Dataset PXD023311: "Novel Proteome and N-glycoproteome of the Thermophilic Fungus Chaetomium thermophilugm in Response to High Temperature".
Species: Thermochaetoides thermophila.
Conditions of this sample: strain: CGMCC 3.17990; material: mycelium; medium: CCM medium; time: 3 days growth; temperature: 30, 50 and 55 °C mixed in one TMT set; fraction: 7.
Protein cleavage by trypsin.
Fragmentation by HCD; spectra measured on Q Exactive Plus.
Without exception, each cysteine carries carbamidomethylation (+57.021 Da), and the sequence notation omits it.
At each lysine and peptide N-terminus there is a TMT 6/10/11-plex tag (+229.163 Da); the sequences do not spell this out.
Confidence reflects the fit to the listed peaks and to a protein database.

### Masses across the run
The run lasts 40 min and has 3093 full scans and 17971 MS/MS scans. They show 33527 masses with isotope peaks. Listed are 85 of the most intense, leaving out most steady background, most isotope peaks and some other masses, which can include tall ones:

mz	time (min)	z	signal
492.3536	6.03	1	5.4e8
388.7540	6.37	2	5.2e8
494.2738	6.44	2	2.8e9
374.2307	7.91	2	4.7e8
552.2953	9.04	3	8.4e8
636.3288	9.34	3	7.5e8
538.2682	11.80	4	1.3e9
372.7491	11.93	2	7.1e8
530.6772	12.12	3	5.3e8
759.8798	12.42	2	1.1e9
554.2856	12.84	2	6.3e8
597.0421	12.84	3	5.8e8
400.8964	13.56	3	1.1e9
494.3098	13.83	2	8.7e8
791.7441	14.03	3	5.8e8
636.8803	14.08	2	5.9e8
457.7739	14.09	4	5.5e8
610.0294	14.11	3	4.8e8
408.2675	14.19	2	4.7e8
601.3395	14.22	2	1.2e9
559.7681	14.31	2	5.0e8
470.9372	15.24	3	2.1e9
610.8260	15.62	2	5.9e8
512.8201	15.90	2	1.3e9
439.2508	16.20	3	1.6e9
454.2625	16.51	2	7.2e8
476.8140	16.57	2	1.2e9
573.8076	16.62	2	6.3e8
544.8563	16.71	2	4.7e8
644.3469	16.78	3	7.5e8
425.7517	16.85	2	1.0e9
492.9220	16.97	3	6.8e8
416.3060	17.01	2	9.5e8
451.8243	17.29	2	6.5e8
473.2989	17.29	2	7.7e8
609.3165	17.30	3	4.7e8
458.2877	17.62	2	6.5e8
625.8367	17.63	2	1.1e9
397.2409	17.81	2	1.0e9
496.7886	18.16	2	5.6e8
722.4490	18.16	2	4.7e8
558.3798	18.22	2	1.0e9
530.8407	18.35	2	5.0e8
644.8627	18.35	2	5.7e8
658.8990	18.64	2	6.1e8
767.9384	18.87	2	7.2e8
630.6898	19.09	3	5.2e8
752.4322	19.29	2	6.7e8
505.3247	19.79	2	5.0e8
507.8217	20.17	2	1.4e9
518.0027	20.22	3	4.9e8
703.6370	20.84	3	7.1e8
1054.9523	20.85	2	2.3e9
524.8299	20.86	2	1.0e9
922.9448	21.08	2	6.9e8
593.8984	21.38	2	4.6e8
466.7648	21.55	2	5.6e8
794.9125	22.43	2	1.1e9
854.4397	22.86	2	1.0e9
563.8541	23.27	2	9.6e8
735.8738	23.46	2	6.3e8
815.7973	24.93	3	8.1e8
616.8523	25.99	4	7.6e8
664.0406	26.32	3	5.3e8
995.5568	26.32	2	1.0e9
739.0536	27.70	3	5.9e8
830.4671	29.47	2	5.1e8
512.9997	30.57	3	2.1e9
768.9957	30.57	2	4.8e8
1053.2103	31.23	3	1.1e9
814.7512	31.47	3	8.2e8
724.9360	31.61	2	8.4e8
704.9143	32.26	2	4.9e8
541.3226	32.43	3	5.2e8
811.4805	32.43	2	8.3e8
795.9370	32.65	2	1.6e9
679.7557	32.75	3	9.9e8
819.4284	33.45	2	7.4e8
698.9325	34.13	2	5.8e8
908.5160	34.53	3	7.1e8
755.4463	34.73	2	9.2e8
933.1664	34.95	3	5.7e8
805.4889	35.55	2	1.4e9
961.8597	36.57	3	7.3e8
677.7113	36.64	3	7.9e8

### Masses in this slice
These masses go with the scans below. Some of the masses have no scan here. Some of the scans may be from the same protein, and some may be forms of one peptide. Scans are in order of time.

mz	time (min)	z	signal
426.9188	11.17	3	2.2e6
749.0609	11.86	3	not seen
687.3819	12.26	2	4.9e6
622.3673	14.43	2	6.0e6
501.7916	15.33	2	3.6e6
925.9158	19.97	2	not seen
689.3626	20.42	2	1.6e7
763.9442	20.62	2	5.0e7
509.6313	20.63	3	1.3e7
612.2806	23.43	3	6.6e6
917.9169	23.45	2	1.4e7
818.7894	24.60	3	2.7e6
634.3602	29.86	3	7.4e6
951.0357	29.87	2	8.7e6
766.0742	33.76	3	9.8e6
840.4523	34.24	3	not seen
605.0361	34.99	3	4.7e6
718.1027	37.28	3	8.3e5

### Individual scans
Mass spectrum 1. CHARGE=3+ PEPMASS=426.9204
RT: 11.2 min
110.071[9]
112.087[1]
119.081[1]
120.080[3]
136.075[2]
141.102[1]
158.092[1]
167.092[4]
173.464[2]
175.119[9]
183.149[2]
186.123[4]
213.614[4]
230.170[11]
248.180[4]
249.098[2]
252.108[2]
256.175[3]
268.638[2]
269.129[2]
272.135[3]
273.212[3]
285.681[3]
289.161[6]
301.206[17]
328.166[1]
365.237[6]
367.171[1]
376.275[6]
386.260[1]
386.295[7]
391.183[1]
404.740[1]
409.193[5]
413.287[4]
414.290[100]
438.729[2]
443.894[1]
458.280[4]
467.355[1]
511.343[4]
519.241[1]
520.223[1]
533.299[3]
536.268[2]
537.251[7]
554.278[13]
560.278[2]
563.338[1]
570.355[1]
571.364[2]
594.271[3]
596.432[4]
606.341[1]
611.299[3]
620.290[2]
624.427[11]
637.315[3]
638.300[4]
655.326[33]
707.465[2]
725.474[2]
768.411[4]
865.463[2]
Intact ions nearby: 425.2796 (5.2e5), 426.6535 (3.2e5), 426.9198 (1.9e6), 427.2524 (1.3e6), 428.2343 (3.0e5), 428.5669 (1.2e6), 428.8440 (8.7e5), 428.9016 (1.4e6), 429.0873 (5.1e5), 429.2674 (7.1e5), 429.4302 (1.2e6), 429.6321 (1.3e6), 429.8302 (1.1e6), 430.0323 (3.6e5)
Ion assignments:
m/z 110.071: immonium H
m/z 112.087: immonium R-NH3
m/z 158.092: y1-NH3
m/z 175.119: y1
m/z 213.614: y3(2+)
m/z 230.170: whole tag
m/z 252.108: HN internal
m/z 269.129: y4-NH3(2+)
m/z 272.135: y2-NH3
m/z 273.212: a1
m/z 289.161: y2
m/z 301.206: b1
m/z 328.166: y5(2+)
m/z 367.171: TQH internal
m/z 386.295: a2
m/z 409.193: y3-NH3
m/z 414.290: b2
m/z 511.343: b3
m/z 536.268: y4-H2O
m/z 537.251: y4-NH3
m/z 554.278: y4
m/z 596.432: a4
m/z 624.427: b4
m/z 637.315: y5-H2O
m/z 638.300: y5-NH3
m/z 655.326: y5
m/z 707.465: b5-H2O
m/z 725.474: b5
m/z 768.411: y6
m/z 865.463: y7
Interpretation: ALPITQHNR
Assignment confidence: confident, 99%
From: Pre-mRNA-splicing factor SYF1 (CTHT_0033880, G0S620, Chaetomium thermophilum)

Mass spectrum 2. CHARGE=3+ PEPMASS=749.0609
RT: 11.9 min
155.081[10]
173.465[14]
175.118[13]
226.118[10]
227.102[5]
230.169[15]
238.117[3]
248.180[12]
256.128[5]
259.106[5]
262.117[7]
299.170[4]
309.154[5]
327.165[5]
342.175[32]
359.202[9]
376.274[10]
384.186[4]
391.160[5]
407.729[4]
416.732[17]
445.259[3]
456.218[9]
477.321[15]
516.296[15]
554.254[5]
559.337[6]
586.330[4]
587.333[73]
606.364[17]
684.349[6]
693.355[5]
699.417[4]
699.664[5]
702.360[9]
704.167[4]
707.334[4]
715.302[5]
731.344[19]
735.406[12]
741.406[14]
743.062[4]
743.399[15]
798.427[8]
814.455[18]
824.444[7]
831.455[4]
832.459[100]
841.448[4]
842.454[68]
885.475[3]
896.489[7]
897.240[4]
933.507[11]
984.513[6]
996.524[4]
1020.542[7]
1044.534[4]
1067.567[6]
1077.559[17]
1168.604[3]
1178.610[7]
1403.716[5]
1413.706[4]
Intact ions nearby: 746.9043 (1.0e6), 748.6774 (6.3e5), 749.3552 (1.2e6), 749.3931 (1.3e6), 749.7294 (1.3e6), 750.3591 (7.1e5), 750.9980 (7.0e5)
Ion assignments:
m/z 155.081: PG internal
m/z 226.118: APG internal
m/z 227.102: PE internal
m/z 230.169: whole tag
m/z 238.117: PGT-H2O internal
m/z 256.128: PGT internal
m/z 327.165: SAAP internal
m/z 359.202: y4-H2O(2+)
m/z 376.274: y1
m/z 384.186: PGATG internal
m/z 407.729: y5-H2O(2+)
m/z 416.732: y5(2+)
m/z 445.259: b3
m/z 477.321: y2
m/z 516.296: b4
m/z 559.337: a5
m/z 587.333: b5
m/z 606.364: y3
m/z 693.355: y12-H2O(2+)
m/z 702.360: y12(2+)
m/z 735.406: y4
m/z 741.406: b7
m/z 743.062: prec-H2O(3+)
m/z 814.455: y5-H2O
m/z 824.444: b8-H2O
m/z 832.459: y5
m/z 842.454: b8
m/z 933.507: y6
m/z 996.524: b10
m/z 1020.542: y7
m/z 1067.567: b11
m/z 1077.559: y8
m/z 1168.604: b12
m/z 1178.610: y9
m/z 1403.716: y12
m/z 1413.706: b15
Interpretation: AGSAAPGTPGATGSTPEETK
Assignment confidence: confident, 99%
From: Transcription initiation factor TFIID subunit 4 (CTHT_0006710, G0RYH5, Chaetomium thermophilum)

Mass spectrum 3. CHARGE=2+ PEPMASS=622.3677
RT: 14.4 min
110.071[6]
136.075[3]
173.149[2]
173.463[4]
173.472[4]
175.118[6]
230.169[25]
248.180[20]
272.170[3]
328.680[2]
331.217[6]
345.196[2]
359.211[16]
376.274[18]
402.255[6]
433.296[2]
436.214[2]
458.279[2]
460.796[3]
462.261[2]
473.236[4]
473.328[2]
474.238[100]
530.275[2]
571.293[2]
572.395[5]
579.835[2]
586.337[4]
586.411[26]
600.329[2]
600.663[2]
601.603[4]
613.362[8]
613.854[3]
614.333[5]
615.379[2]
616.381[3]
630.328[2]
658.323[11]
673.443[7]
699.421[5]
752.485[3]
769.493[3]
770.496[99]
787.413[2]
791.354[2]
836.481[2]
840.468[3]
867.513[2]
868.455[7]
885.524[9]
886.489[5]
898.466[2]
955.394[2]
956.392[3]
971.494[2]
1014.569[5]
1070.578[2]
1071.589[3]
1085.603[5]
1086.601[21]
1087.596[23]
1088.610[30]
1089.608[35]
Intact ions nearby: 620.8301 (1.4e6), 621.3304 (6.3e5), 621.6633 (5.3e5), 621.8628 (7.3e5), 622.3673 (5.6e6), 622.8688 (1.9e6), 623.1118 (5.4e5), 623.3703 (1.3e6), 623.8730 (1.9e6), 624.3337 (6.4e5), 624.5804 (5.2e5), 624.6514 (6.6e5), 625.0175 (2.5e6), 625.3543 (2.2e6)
Ion assignments:
m/z 230.169: whole tag
m/z 331.217: a1
m/z 359.211: b1
m/z 376.274: y1
m/z 474.238: b2
m/z 571.293: b3
m/z 586.411: y3
m/z 613.362: prec-H2O(2+)
m/z 613.854: prec-NH3(2+)
m/z 630.328: a4
m/z 658.323: b4
m/z 673.443: y4
m/z 752.485: y5-H2O
m/z 770.496: y5
m/z 840.468: a6
m/z 867.513: y6-H2O
m/z 868.455: b6
m/z 885.524: y6
Interpretation: EDPSPLK
Assignment confidence: confident, 98%
From: Nudix hydrolase domain-containing protein (CTHT_0074180, G0SI19, Chaetomium thermophilum)

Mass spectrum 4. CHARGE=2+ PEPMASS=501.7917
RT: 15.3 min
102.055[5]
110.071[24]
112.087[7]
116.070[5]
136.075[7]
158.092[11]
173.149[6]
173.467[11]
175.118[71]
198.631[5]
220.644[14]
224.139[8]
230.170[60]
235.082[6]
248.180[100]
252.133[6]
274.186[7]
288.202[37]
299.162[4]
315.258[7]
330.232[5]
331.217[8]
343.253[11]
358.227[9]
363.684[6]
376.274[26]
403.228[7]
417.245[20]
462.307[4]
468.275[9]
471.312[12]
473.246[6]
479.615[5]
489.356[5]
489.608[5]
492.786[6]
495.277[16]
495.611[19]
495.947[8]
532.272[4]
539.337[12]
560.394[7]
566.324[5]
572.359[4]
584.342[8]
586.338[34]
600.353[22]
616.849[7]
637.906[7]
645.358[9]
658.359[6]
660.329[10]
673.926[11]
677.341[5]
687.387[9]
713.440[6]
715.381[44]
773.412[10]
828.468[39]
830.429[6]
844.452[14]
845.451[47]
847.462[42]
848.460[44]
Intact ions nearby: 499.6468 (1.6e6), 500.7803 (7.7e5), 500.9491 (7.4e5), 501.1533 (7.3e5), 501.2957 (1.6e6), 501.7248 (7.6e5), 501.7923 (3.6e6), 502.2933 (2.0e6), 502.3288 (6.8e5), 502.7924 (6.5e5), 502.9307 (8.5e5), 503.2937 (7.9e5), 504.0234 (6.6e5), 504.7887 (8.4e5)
Ion assignments:
m/z 102.055: immonium E
m/z 112.087: immonium R-NH3
m/z 158.092: y1-NH3
m/z 175.118: y1
m/z 230.170: whole tag
m/z 288.202: y2
m/z 330.232: a2
m/z 358.227: b2
m/z 417.245: y3
m/z 471.312: b3
m/z 492.786: prec-H2O(2+)
m/z 532.272: y4
m/z 586.338: b4
m/z 645.358: y5
m/z 687.387: a5
m/z 715.381: b5
m/z 828.468: b6
Interpretation: AGLDELR
Assignment confidence: fairly confident, 95%
From: Telomere length regulator protein rif1-like protein (CTHT_0058860, G0SCY9, Chaetomium thermophilum)

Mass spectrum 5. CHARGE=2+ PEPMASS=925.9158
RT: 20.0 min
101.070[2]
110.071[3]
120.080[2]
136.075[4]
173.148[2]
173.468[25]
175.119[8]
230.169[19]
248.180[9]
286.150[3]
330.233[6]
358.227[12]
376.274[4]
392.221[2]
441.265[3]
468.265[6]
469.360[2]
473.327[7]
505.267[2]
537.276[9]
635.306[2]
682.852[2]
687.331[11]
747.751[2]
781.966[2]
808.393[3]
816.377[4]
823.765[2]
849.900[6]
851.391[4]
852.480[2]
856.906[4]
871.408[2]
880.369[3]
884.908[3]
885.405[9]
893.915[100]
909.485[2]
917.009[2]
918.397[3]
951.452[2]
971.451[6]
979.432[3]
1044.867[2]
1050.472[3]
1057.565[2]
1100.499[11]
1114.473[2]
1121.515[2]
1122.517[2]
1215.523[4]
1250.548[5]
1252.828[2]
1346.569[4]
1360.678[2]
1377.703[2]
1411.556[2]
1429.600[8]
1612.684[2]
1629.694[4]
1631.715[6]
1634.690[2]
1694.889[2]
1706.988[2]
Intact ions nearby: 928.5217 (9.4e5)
Ion assignments:
m/z 101.070: immonium Q
m/z 120.080: immonium F
m/z 136.075: immonium Y
m/z 175.119: y1
m/z 230.169: whole tag
m/z 286.150: y2-NH3
m/z 330.233: a1
m/z 358.227: b1
m/z 441.265: b2-CH4SO
m/z 505.267: b2
m/z 537.276: y4
m/z 687.331: b4-CH4SO
m/z 808.393: y7
m/z 816.377: b5-CH4SO
m/z 880.369: b5
m/z 893.915: prec-CH4SO(2+)
m/z 971.451: y8
m/z 979.432: b6-CH4SO
m/z 1050.472: b7-CH4SO
m/z 1100.499: y9
m/z 1114.473: b7
m/z 1121.515: b8-CH4SO
m/z 1122.517: b8-CH4SO 13C
m/z 1215.523: y10
m/z 1250.548: b9-CH4SO
m/z 1346.569: y11
m/z 1429.600: y12-CH4SO
Interpretation: QM(+15.99)MDEYAAESFQR
Assignment confidence: confident, 98%
From: 3-ketoacyl-CoA thiolase-like protein (CTHT_0064710, G0SG18, Chaetomium thermophilum)

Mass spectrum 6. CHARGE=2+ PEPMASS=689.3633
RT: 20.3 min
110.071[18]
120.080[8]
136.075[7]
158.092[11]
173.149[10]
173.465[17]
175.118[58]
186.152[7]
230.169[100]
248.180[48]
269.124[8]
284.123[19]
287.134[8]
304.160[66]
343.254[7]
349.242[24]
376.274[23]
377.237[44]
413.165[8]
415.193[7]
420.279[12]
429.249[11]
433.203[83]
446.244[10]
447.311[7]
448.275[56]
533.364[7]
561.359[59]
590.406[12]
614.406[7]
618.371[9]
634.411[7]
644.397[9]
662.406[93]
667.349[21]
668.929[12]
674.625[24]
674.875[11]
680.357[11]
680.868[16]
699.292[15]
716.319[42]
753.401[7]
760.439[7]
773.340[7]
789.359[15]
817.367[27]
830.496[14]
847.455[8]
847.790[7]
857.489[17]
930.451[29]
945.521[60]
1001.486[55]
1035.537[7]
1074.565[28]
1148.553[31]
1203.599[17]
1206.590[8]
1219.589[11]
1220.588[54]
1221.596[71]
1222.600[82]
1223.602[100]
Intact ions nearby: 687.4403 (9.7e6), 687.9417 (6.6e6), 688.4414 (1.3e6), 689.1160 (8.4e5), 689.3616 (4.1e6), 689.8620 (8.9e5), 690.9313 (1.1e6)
Ion assignments:
m/z 120.080: immonium F
m/z 158.092: y1-NH3
m/z 175.118: y1
m/z 230.169: whole tag
m/z 284.123: PAD internal
m/z 287.134: y2-NH3
m/z 304.160: y2
m/z 349.242: a1
m/z 377.237: b1
m/z 413.165: PADE internal
m/z 415.193: y3-H2O
m/z 420.279: a2
m/z 433.203: y3
m/z 448.275: b2
m/z 533.364: a3
m/z 561.359: b3
m/z 634.411: a4
m/z 644.397: b4-H2O
m/z 662.406: b4
m/z 680.357: prec-H2O(2+)
m/z 699.292: y6-NH3
m/z 716.319: y6
m/z 817.367: y7
m/z 830.496: b6
m/z 930.451: y8
m/z 945.521: b7
m/z 1001.486: y9
m/z 1074.565: b8
m/z 1203.599: b9
Interpretation: FALTPADEER
Assignment confidence: confident, 99%
From: Mitochondrial import inner membrane translocase subunit TIM54 (CTHT_0034980, G0S6N2, Chaetomium thermophilum)

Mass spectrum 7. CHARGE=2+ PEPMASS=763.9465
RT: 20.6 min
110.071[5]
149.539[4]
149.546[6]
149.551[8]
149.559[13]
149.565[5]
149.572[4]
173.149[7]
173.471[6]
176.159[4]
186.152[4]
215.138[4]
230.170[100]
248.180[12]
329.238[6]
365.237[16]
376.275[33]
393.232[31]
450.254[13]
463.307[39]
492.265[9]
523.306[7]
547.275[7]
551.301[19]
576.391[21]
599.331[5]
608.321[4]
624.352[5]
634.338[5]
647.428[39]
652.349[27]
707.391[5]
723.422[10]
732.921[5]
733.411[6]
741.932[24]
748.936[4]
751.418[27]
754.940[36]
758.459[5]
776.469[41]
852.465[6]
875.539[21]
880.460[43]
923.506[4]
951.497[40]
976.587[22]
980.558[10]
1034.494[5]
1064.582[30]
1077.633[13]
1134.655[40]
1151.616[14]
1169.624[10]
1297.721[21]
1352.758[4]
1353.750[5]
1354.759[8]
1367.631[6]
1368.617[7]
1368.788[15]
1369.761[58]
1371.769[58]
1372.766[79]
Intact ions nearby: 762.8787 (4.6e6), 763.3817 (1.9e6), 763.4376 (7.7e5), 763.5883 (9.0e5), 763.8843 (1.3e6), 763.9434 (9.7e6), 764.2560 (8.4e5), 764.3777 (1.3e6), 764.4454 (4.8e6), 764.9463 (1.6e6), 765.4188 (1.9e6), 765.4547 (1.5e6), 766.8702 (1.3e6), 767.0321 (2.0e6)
Ion assignments:
m/z 230.170: whole tag
m/z 365.237: a1
m/z 376.275: y1
m/z 393.232: b1
m/z 450.254: b2
m/z 463.307: y2
m/z 523.306: a3
m/z 551.301: b3
m/z 576.391: y3
m/z 624.352: a4
m/z 634.338: b4-H2O
m/z 647.428: y4
m/z 652.349: b4
m/z 723.422: a5
m/z 733.411: b5-H2O
m/z 751.418: b5
m/z 754.940: prec-H2O(2+)
m/z 758.459: y5-H2O
m/z 776.469: y5
m/z 852.465: a6
m/z 875.539: y6
m/z 880.460: b6
m/z 923.506: a7
m/z 951.497: b7
m/z 976.587: y7
m/z 1064.582: b8
m/z 1077.633: y8
m/z 1134.655: y9
m/z 1151.616: b9
Interpretation: YGTTVEALSK
Assignment confidence: confident, 99%
From: 3-ketoacyl-CoA thiolase-like protein (CTHT_0064710, G0SG18, Chaetomium thermophilum)

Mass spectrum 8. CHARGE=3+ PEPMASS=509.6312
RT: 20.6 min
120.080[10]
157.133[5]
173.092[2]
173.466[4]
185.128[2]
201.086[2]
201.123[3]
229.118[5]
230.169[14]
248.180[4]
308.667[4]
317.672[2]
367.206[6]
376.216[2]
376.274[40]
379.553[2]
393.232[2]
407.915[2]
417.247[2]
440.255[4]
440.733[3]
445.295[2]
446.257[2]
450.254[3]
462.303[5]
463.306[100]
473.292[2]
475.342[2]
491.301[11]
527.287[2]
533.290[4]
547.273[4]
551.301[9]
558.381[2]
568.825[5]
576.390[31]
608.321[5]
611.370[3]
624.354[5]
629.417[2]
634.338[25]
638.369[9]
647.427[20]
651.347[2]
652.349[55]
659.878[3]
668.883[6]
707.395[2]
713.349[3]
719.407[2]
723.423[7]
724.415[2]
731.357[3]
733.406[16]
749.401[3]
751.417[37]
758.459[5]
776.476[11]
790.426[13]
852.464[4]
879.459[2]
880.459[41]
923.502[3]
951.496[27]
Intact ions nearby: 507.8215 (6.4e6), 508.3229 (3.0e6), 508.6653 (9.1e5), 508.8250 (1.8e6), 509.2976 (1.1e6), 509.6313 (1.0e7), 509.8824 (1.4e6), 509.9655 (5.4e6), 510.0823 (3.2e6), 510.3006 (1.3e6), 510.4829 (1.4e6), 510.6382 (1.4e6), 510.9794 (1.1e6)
Same neutral mass as scan 7, in a different charge state and at about the same time. The peaks in common include that scan's b5, b6, b7, y1, y2, y3, y4 and y5.
Ion assignments:
m/z 157.133: AL-CO internal
m/z 173.092: EA-CO internal
m/z 185.128: AL internal
m/z 201.086: EA internal
m/z 201.123: TV internal
m/z 229.118: VE internal
m/z 230.169: whole tag
m/z 376.274: y1
m/z 393.232: b1
m/z 445.295: y2-H2O
m/z 450.254: b2
m/z 463.306: y2
m/z 533.290: b3-H2O
m/z 551.301: b3
m/z 558.381: y3-H2O
m/z 576.390: y3
m/z 624.354: a4
m/z 629.417: y4-H2O
m/z 634.338: b4-H2O
m/z 647.427: y4
m/z 652.349: b4
m/z 723.423: a5
m/z 733.406: b5-H2O
m/z 751.417: b5
m/z 758.459: y5-H2O
m/z 776.476: y5
m/z 852.464: a6
m/z 880.459: b6
m/z 923.502: a7
m/z 951.496: b7
Interpretation: YGTTVEALSK
Assignment confidence: confident, 99%
From: 3-ketoacyl-CoA thiolase-like protein (CTHT_0064710, G0SG18, Chaetomium thermophilum)

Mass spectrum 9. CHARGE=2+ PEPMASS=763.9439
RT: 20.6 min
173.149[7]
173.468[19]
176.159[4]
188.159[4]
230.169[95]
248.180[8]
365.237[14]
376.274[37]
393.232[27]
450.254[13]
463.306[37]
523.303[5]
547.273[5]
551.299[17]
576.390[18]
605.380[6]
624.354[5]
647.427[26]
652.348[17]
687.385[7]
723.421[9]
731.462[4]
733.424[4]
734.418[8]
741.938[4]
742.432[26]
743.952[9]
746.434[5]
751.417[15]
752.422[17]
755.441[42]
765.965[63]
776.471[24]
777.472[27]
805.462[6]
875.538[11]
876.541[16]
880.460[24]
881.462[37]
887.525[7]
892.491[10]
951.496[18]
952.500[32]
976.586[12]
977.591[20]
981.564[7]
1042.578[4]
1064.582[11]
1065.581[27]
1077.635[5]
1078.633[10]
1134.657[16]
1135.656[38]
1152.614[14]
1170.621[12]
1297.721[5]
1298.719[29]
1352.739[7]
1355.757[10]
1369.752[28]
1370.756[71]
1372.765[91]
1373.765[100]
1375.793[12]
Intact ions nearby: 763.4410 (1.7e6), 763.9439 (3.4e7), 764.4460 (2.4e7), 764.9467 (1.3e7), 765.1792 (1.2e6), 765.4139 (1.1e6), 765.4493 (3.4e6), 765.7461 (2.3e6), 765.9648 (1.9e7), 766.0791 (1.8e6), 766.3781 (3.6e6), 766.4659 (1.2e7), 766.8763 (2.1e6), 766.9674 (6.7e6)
Same neutral mass as scan 8, in a different charge state and at about the same time. The peaks in common include scan 8's b5, b6, b7, y1, y2, y3, y4 and y5.
Ion assignments:
m/z 230.169: whole tag
m/z 365.237: a1
m/z 376.274: y1
m/z 393.232: b1
m/z 450.254: b2
m/z 463.306: y2
m/z 523.303: a3
m/z 551.299: b3
m/z 576.390: y3
m/z 624.354: a4
m/z 647.427: y4
m/z 652.348: b4
m/z 723.421: a5
m/z 751.417: b5
m/z 776.471: y5
m/z 875.538: y6
m/z 880.460: b6
m/z 951.496: b7
m/z 976.586: y7
m/z 1064.582: b8
m/z 1077.635: y8
m/z 1134.657: y9
Interpretation: YGTTVEALSK
Assignment confidence: confident, 99%
From: 3-ketoacyl-CoA thiolase-like protein (CTHT_0064710, G0SG18, Chaetomium thermophilum)

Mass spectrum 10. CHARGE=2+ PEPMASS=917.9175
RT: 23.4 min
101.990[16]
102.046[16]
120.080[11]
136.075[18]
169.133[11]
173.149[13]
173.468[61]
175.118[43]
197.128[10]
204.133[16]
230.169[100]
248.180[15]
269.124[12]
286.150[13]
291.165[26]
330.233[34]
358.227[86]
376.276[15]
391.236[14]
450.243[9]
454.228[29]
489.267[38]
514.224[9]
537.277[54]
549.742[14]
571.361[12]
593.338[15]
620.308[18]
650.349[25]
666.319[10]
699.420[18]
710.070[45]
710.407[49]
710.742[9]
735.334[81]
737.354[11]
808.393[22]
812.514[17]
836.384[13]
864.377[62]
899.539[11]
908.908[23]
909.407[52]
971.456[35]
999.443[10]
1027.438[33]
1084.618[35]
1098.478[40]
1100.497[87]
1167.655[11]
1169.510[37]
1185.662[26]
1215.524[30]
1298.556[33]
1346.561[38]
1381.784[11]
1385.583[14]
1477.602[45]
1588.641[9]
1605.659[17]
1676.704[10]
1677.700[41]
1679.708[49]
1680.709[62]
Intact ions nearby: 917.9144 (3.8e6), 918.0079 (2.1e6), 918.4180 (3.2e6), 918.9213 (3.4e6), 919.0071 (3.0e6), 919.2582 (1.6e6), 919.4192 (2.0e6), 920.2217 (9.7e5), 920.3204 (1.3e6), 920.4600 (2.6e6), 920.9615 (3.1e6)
Against scan 5, the neutral mass is about 16.00 Da lighter. The peaks in common include that scan's b1, y1, y4, y7, y8, y9, y10 and y11. Moved by the same mass: scan 5's b2 to 489.267, b5 to 864.377, b7 to 1098.478.
Ion assignments:
m/z 120.080: immonium F
m/z 136.075: immonium Y
m/z 175.118: y1
m/z 230.169: whole tag
m/z 286.150: y2-NH3
m/z 330.233: a1
m/z 358.227: b1
m/z 450.243: y3
m/z 489.267: b2
m/z 537.277: y4
m/z 620.308: b3
m/z 666.319: y5
m/z 735.334: b4
m/z 737.354: y6
m/z 808.393: y7
m/z 836.384: a5
m/z 864.377: b5
m/z 908.908: prec-H2O(2+)
m/z 909.407: prec-NH3(2+)
m/z 971.456: y8
m/z 999.443: a6
m/z 1027.438: b6
m/z 1098.478: b7
m/z 1100.497: y9
m/z 1169.510: b8
m/z 1215.524: y10
m/z 1298.556: b9
m/z 1346.561: y11
m/z 1385.583: b10
m/z 1477.602: y12
Interpretation: QMMDEYAAESFQR
Assignment confidence: confident, 99%
From: 3-ketoacyl-CoA thiolase-like protein (CTHT_0064710, G0SG18, Chaetomium thermophilum)

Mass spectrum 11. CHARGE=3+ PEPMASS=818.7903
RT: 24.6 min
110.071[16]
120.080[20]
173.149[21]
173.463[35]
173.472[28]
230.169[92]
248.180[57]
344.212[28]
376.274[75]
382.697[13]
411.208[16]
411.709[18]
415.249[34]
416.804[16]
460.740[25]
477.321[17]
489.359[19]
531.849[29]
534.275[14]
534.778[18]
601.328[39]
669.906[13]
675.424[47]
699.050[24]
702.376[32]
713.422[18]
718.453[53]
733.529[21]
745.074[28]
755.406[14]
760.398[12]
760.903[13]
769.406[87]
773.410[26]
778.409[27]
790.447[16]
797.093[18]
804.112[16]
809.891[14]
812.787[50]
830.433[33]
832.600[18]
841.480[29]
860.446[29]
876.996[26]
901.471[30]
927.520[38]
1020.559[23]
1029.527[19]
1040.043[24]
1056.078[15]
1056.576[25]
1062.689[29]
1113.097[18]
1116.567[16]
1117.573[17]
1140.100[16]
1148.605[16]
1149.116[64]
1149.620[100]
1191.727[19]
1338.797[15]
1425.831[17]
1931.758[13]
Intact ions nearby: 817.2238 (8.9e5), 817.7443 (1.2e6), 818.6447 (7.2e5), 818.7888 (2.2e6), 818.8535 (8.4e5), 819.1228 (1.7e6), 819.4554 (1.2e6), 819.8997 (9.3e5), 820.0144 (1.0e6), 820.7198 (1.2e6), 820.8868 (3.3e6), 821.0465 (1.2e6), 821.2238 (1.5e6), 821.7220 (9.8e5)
Ion assignments:
m/z 120.080: immonium F
m/z 230.169: whole tag
m/z 344.212: b1
m/z 376.274: y1
m/z 415.249: b2
m/z 416.804: y3(2+)
m/z 531.849: y5(2+)
m/z 601.328: b3
m/z 669.906: y7(2+)
m/z 702.376: b4
m/z 713.422: y8(2+)
m/z 733.529: y2
m/z 755.406: b5-H2O
m/z 773.410: b5
m/z 812.787: prec-H2O(3+)
m/z 830.433: b6
m/z 832.600: y3
m/z 841.480: y11(2+)
m/z 876.996: y12(2+)
m/z 901.471: b7
m/z 927.520: y13(2+)
m/z 1020.559: y14(2+)
m/z 1029.527: b8
m/z 1040.043: b15(2+)
m/z 1056.078: y15(2+)
m/z 1056.576: y15(2+) 13C
m/z 1062.689: y5
m/z 1116.567: b9
m/z 1117.573: b9 13C
m/z 1191.727: y6
m/z 1338.797: y7
m/z 1425.831: y8
Interpretation: NAWTAGAQSFETEVKK
Assignment confidence: confident, 99%
From: Phosphoenolpyruvate carboxykinase (ATP) (CTHT_0044390, G0S935, Chaetomium thermophilum)

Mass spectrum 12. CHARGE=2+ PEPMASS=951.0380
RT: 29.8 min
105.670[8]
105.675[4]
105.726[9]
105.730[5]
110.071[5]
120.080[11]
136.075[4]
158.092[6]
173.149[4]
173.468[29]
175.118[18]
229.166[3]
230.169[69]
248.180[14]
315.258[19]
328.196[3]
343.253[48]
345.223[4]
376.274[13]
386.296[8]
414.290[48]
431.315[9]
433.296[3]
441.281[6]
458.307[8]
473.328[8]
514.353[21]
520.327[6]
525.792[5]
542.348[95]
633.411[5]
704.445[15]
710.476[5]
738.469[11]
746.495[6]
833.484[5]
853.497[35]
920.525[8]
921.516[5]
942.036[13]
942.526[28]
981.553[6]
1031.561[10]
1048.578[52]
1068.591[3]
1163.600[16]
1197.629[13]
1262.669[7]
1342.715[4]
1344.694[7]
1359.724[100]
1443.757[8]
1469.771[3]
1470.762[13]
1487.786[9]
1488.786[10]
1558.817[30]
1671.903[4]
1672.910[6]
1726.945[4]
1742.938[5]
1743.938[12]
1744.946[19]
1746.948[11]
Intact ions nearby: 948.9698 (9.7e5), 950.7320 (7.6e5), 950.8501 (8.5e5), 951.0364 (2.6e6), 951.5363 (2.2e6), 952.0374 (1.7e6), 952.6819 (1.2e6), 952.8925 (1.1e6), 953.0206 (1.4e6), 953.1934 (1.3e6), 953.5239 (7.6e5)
Ion assignments:
m/z 120.080: immonium F
m/z 158.092: y1-NH3
m/z 175.118: y1
m/z 230.169: whole tag
m/z 315.258: a1
m/z 328.196: y3-NH3
m/z 343.253: b1
m/z 345.223: y3
m/z 386.296: a2
m/z 414.290: b2
m/z 441.281: y4-NH3
m/z 458.307: y4
m/z 514.353: a3
m/z 542.348: b3
m/z 704.445: y6
m/z 710.476: a5
m/z 738.469: b5
m/z 833.484: y7
m/z 853.497: b6
m/z 920.525: y8
m/z 942.036: prec-H2O(2+)
m/z 942.526: prec-NH3(2+)
m/z 981.553: b7
m/z 1048.578: y9
m/z 1068.591: b8
m/z 1163.600: y10
m/z 1197.629: b9
m/z 1262.669: y11
m/z 1344.694: b10
m/z 1359.724: y12
m/z 1443.757: b11
m/z 1469.771: y13-H2O
m/z 1470.762: y13-NH3
m/z 1487.786: y13
m/z 1488.786: y13 13C
m/z 1558.817: y14
m/z 1726.945: b14
Interpretation: LAQPVDQSEFVLGLR
Assignment confidence: confident, 99%
From: Nitrilase-like protein (CTHT_0045700, G0S9F5, Chaetomium thermophilum)

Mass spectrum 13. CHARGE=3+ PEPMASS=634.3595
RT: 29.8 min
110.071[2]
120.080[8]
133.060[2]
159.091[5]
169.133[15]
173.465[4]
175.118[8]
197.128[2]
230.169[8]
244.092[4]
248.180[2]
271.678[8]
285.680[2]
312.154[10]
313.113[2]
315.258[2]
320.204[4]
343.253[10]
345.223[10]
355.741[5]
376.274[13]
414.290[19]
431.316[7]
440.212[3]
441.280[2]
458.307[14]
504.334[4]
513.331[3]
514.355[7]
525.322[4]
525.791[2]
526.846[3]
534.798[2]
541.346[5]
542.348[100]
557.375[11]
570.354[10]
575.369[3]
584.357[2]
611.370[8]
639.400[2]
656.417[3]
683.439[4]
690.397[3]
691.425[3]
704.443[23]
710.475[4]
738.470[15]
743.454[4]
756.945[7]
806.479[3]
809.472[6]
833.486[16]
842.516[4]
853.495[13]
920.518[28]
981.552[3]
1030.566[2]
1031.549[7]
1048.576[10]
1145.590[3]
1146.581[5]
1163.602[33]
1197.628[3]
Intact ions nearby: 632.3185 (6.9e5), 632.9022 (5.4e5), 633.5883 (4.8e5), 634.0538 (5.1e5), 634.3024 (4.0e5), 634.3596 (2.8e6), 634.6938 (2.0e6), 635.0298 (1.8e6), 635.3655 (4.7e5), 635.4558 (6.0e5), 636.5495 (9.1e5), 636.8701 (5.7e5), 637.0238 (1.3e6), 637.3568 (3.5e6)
Same neutral mass as scan 12, in a different charge state and at about the same time. Recurring here: that scan's y1, y3, y4, y6, y7, y8, y9 and y10.
Ion assignments:
m/z 120.080: immonium F
m/z 169.133: PV-CO internal
m/z 175.118: y1
m/z 197.128: PV internal
m/z 230.169: whole tag
m/z 244.092: DQ internal
m/z 312.154: PVD internal
m/z 315.258: a1
m/z 343.253: b1
m/z 345.223: y3
m/z 414.290: b2
m/z 440.212: QPVD internal
m/z 441.280: y4-NH3
m/z 458.307: y4
m/z 514.355: a3
m/z 525.322: b3-NH3
m/z 542.348: b3
m/z 557.375: y5
m/z 639.400: b4
m/z 704.443: y6
m/z 710.475: a5
m/z 738.470: b5
m/z 833.486: y7
m/z 853.495: b6
m/z 920.518: y8
m/z 981.552: b7
m/z 1030.566: y9-H2O
m/z 1031.549: y9-NH3
m/z 1048.576: y9
m/z 1145.590: y10-H2O
m/z 1146.581: y10-NH3
m/z 1163.602: y10
m/z 1197.628: b9
Interpretation: LAQPVDQSEFVLGLR
Assignment confidence: confident, 99%
From: Nitrilase-like protein (CTHT_0045700, G0S9F5, Chaetomium thermophilum)

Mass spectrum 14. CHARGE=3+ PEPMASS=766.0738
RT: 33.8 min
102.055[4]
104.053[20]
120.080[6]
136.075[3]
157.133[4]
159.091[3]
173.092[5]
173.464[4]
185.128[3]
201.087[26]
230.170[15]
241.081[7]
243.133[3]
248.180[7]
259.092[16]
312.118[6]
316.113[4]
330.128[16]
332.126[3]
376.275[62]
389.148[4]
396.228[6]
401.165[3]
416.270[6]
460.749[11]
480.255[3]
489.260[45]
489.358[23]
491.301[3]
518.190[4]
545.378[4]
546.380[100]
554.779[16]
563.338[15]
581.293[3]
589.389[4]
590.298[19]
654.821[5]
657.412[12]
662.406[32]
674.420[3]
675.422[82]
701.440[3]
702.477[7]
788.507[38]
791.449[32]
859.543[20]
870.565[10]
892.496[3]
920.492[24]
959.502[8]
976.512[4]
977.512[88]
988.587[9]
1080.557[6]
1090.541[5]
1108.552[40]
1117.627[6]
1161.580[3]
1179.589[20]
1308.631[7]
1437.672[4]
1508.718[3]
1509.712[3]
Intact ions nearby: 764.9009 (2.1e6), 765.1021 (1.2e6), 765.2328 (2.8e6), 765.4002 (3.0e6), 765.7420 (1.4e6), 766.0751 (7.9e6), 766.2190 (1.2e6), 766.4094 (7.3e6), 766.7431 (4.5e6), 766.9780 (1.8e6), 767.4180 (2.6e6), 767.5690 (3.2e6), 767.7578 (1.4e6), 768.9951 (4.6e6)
Ion assignments:
m/z 102.055: immonium E
m/z 104.053: immonium M
m/z 120.080: immonium F
m/z 157.133: AI-CO internal
m/z 173.092: AE-CO internal
m/z 185.128: AI internal
m/z 201.087: AE internal
m/z 230.170: whole tag
m/z 241.081: EE-H2O internal
m/z 243.133: IE internal
m/z 259.092: EE internal
m/z 312.118: AEE-H2O internal
m/z 316.113: EEG internal
m/z 330.128: AEE internal
m/z 332.126: MAE internal
m/z 376.275: y1
m/z 389.148: EGMA internal
m/z 401.165: AEEA internal
m/z 416.270: b2
m/z 489.358: y2
m/z 546.380: y3
m/z 563.338: b3
m/z 657.412: y4-H2O
m/z 662.406: b4
m/z 675.422: y4
m/z 788.507: y5
m/z 791.449: b5
m/z 859.543: y6
m/z 892.496: a6
m/z 920.492: b6
m/z 959.502: b7-H2O
m/z 977.512: b7
m/z 988.587: y7
m/z 1080.557: a8
m/z 1090.541: b8-H2O
m/z 1108.552: b8
m/z 1117.627: y8
m/z 1161.580: b9-H2O
m/z 1179.589: b9
m/z 1308.631: b10
m/z 1437.672: b11
m/z 1508.718: b12
m/z 1509.712: b12 13C
Interpretation: SVFVEEGMAEEAIEGLK
Assignment confidence: confident, 99%
From: Gamma-glutamyltransferase-like protein (CTHT_0061780, G0SFE7, Chaetomium thermophilum)

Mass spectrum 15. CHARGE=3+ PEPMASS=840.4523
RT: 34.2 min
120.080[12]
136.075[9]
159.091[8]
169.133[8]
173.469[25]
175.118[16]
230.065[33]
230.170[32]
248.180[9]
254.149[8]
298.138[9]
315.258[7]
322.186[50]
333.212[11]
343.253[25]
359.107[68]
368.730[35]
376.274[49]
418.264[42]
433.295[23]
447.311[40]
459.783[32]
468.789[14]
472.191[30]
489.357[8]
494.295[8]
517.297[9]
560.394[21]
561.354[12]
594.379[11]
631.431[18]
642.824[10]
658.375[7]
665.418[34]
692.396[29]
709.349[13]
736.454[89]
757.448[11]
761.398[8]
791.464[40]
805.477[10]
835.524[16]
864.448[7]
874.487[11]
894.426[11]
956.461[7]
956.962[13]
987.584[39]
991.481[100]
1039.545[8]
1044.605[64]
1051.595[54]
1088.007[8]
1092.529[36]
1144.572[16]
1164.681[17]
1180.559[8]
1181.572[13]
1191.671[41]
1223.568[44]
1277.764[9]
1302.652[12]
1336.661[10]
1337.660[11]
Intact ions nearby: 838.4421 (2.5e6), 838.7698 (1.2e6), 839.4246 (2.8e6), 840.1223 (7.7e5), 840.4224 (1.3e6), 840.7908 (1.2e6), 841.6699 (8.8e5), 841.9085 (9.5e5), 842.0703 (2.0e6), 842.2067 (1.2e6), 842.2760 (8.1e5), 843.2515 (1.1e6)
Ion assignments:
m/z 120.080: immonium F
m/z 175.118: y1
m/z 230.170: whole tag
m/z 315.258: a1
m/z 322.186: y2
m/z 343.253: b1
m/z 594.379: b4
m/z 665.418: b5
m/z 736.454: b6
m/z 835.524: b7
m/z 894.426: y8
m/z 991.481: y9
m/z 1051.595: b9
m/z 1092.529: y10
m/z 1164.681: b10
m/z 1277.764: b11
Interpretation: LPPGAAVTDLLM(+15.99)TPSAEAVDFR isolated at M+3
Assignment confidence: confident, 99%
From: General transcription and DNA repair factor IIH subunit TFB4 (CTHT_0004460, G0RXV8, Chaetomium thermophilum)

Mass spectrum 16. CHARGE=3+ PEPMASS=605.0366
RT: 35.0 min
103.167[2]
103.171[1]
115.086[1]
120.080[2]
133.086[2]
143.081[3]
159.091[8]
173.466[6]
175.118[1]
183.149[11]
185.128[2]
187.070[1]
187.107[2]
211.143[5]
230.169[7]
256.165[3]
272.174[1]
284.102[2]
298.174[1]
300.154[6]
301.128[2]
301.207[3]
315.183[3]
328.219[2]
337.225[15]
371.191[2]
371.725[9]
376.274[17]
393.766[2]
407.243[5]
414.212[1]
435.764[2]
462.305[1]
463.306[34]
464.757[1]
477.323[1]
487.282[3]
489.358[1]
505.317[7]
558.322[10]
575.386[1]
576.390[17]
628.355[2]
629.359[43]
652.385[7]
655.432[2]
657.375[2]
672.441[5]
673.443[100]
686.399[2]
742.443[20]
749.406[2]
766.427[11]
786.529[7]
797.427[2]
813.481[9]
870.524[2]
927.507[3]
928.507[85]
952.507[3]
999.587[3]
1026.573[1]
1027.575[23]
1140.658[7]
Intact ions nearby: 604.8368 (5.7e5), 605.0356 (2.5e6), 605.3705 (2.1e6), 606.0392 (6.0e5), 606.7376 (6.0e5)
Ion assignments:
m/z 115.086: AA-CO internal
m/z 143.081: AA internal
m/z 159.091: immonium W
m/z 183.149: LP-CO internal
m/z 185.128: AL internal
m/z 187.070: AD internal
m/z 211.143: LP internal
m/z 230.169: whole tag
m/z 256.165: AAL internal
m/z 298.174: PLS internal
m/z 300.154: LAD internal
m/z 301.207: b1
m/z 328.219: y4-H2O(2+)
m/z 337.225: y4(2+)
m/z 371.191: ALAD internal
m/z 376.274: y1
m/z 393.766: y5(2+)
m/z 463.306: y2
m/z 487.282: b2
m/z 558.322: b3
m/z 576.390: y3
m/z 629.359: b4
m/z 655.432: y4-H2O
m/z 673.443: y4
m/z 742.443: b5
m/z 786.529: y5
m/z 813.481: b6
m/z 928.507: b7
m/z 999.587: a8
m/z 1027.575: b8
m/z 1140.658: b9
Interpretation: AWAALADVLPLSK
Assignment confidence: confident, 99%
From: General transcription and DNA repair factor IIH subunit TFB4 (CTHT_0004460, G0RXV8, Chaetomium thermophilum)

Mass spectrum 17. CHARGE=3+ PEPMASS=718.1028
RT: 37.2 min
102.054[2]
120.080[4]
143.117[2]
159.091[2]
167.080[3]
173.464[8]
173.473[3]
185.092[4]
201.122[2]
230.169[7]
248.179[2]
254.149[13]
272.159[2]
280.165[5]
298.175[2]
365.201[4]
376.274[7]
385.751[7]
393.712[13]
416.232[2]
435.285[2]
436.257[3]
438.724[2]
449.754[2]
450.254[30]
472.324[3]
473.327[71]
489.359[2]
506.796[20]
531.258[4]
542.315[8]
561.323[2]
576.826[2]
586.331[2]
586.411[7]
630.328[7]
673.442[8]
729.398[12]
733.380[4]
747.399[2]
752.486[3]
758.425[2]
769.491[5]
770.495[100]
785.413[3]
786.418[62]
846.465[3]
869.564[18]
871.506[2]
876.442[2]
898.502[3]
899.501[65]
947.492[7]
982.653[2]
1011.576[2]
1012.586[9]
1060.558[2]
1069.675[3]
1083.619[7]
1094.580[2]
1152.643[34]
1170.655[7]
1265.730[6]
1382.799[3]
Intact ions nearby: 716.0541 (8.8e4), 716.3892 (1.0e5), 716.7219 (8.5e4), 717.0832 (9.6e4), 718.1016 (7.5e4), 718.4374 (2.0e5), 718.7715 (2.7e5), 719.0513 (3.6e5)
Ion assignments:
m/z 167.080: PS-H2O internal
m/z 185.092: PS internal
m/z 201.122: SI internal
m/z 230.169: whole tag
m/z 254.149: LAS-H2O internal
m/z 272.159: LAS internal
m/z 280.165: PSL-H2O internal
m/z 298.175: PSL internal
m/z 376.274: y1
m/z 385.751: y5(2+)
m/z 416.232: b2
m/z 435.285: y6(2+)
m/z 473.327: y2
m/z 531.258: b3
m/z 586.411: y3
m/z 630.328: b4
m/z 673.442: y4
m/z 729.398: b5
m/z 752.486: y5-H2O
m/z 758.425: a6
m/z 770.495: y5
m/z 786.418: b6
m/z 869.564: y6
m/z 871.506: a7
m/z 899.501: b7
m/z 982.653: y7
m/z 1012.586: b8
m/z 1069.675: y8
m/z 1083.619: b9
m/z 1152.643: b10-H2O
m/z 1170.655: b10
m/z 1265.730: b11-H2O
m/z 1382.799: b12
Interpretation: ADDVVGILASIVPSLPK
Assignment confidence: confident, 99%
From: Uncharacterized protein (CTHT_0067380, G0SGS4, Chaetomium thermophilum)
Probably co-isolated: FPSWEALFTLTSEQLR (3+, m/z 718.72): b3 561.323, y6 733.380, b4 747.399, y7 846.465, b5 876.442, b7 1060.558, y9 1094.580

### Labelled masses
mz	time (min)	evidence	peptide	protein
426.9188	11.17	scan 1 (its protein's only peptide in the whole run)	ALPITQHNR	Pre-mRNA-splicing factor SYF1 (G0S620) (rests on one peptide)
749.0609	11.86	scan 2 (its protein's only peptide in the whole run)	AGSAAPGTPGATGSTPEETK	Transcription initiation factor TFIID subunit 4 (G0RYH5) (rests on one peptide)
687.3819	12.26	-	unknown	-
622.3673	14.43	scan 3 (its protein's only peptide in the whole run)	EDPSPLK	Nudix hydrolase domain-containing protein (G0SI19) (rests on one peptide)
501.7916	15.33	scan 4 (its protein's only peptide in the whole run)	AGLDELR	Telomere length regulator protein rif1-like protein (G0SCY9) (rests on one peptide)
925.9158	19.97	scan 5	QM(+15.99)MDEYAAESFQR	3-ketoacyl-CoA thiolase-like protein (G0SG18)
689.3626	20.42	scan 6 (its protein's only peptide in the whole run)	FALTPADEER	Mitochondrial import inner membrane translocase subunit TIM54 (G0S6N2) (rests on one peptide)
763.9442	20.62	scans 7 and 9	YGTTVEALSK	3-ketoacyl-CoA thiolase-like protein (G0SG18)
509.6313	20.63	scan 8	YGTTVEALSK	3-ketoacyl-CoA thiolase-like protein (G0SG18)
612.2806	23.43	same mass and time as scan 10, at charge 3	QMMDEYAAESFQR	3-ketoacyl-CoA thiolase-like protein (G0SG18)
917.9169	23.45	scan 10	QMMDEYAAESFQR	3-ketoacyl-CoA thiolase-like protein (G0SG18)
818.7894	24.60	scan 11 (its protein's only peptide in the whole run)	NAWTAGAQSFETEVKK	Phosphoenolpyruvate carboxykinase (ATP) (G0S935) (rests on one peptide)
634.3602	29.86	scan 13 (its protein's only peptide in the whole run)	LAQPVDQSEFVLGLR	Nitrilase-like protein (G0S9F5) (rests on one peptide)
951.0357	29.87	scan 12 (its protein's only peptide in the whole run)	LAQPVDQSEFVLGLR	Nitrilase-like protein (G0S9F5) (rests on one peptide)
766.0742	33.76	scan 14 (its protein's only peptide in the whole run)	SVFVEEGMAEEAIEGLK	Gamma-glutamyltransferase-like protein (G0SFE7) (rests on one peptide)
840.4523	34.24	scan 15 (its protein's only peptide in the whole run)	LPPGAAVTDLLM(+15.99)TPSAEAVDFR isolated at M+3	General transcription and DNA repair factor IIH subunit TFB4 (G0RXV8) (rests on one peptide)
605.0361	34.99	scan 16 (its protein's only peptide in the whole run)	AWAALADVLPLSK	General transcription and DNA repair factor IIH subunit TFB4 (G0RXV8) (rests on one peptide)
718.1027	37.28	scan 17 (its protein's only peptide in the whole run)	ADDVVGILASIVPSLPK	Uncharacterized protein (G0SGS4) (rests on one peptide)

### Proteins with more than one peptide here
- Scans 5, 7, 8, 9 and 10: 2 peptides of 3-ketoacyl-CoA thiolase-like protein (CTHT_0064710, G0SG18, Chaetomium thermophilum). These scans cover residues 189-201 and 242-251 of its 415 residues.
- Scans 15 and 16: 2 peptides of General transcription and DNA repair factor IIH subunit TFB4 (CTHT_0004460, G0RXV8, Chaetomium thermophilum). These scans cover residues 35-47 and 321-342 of its 429 residues.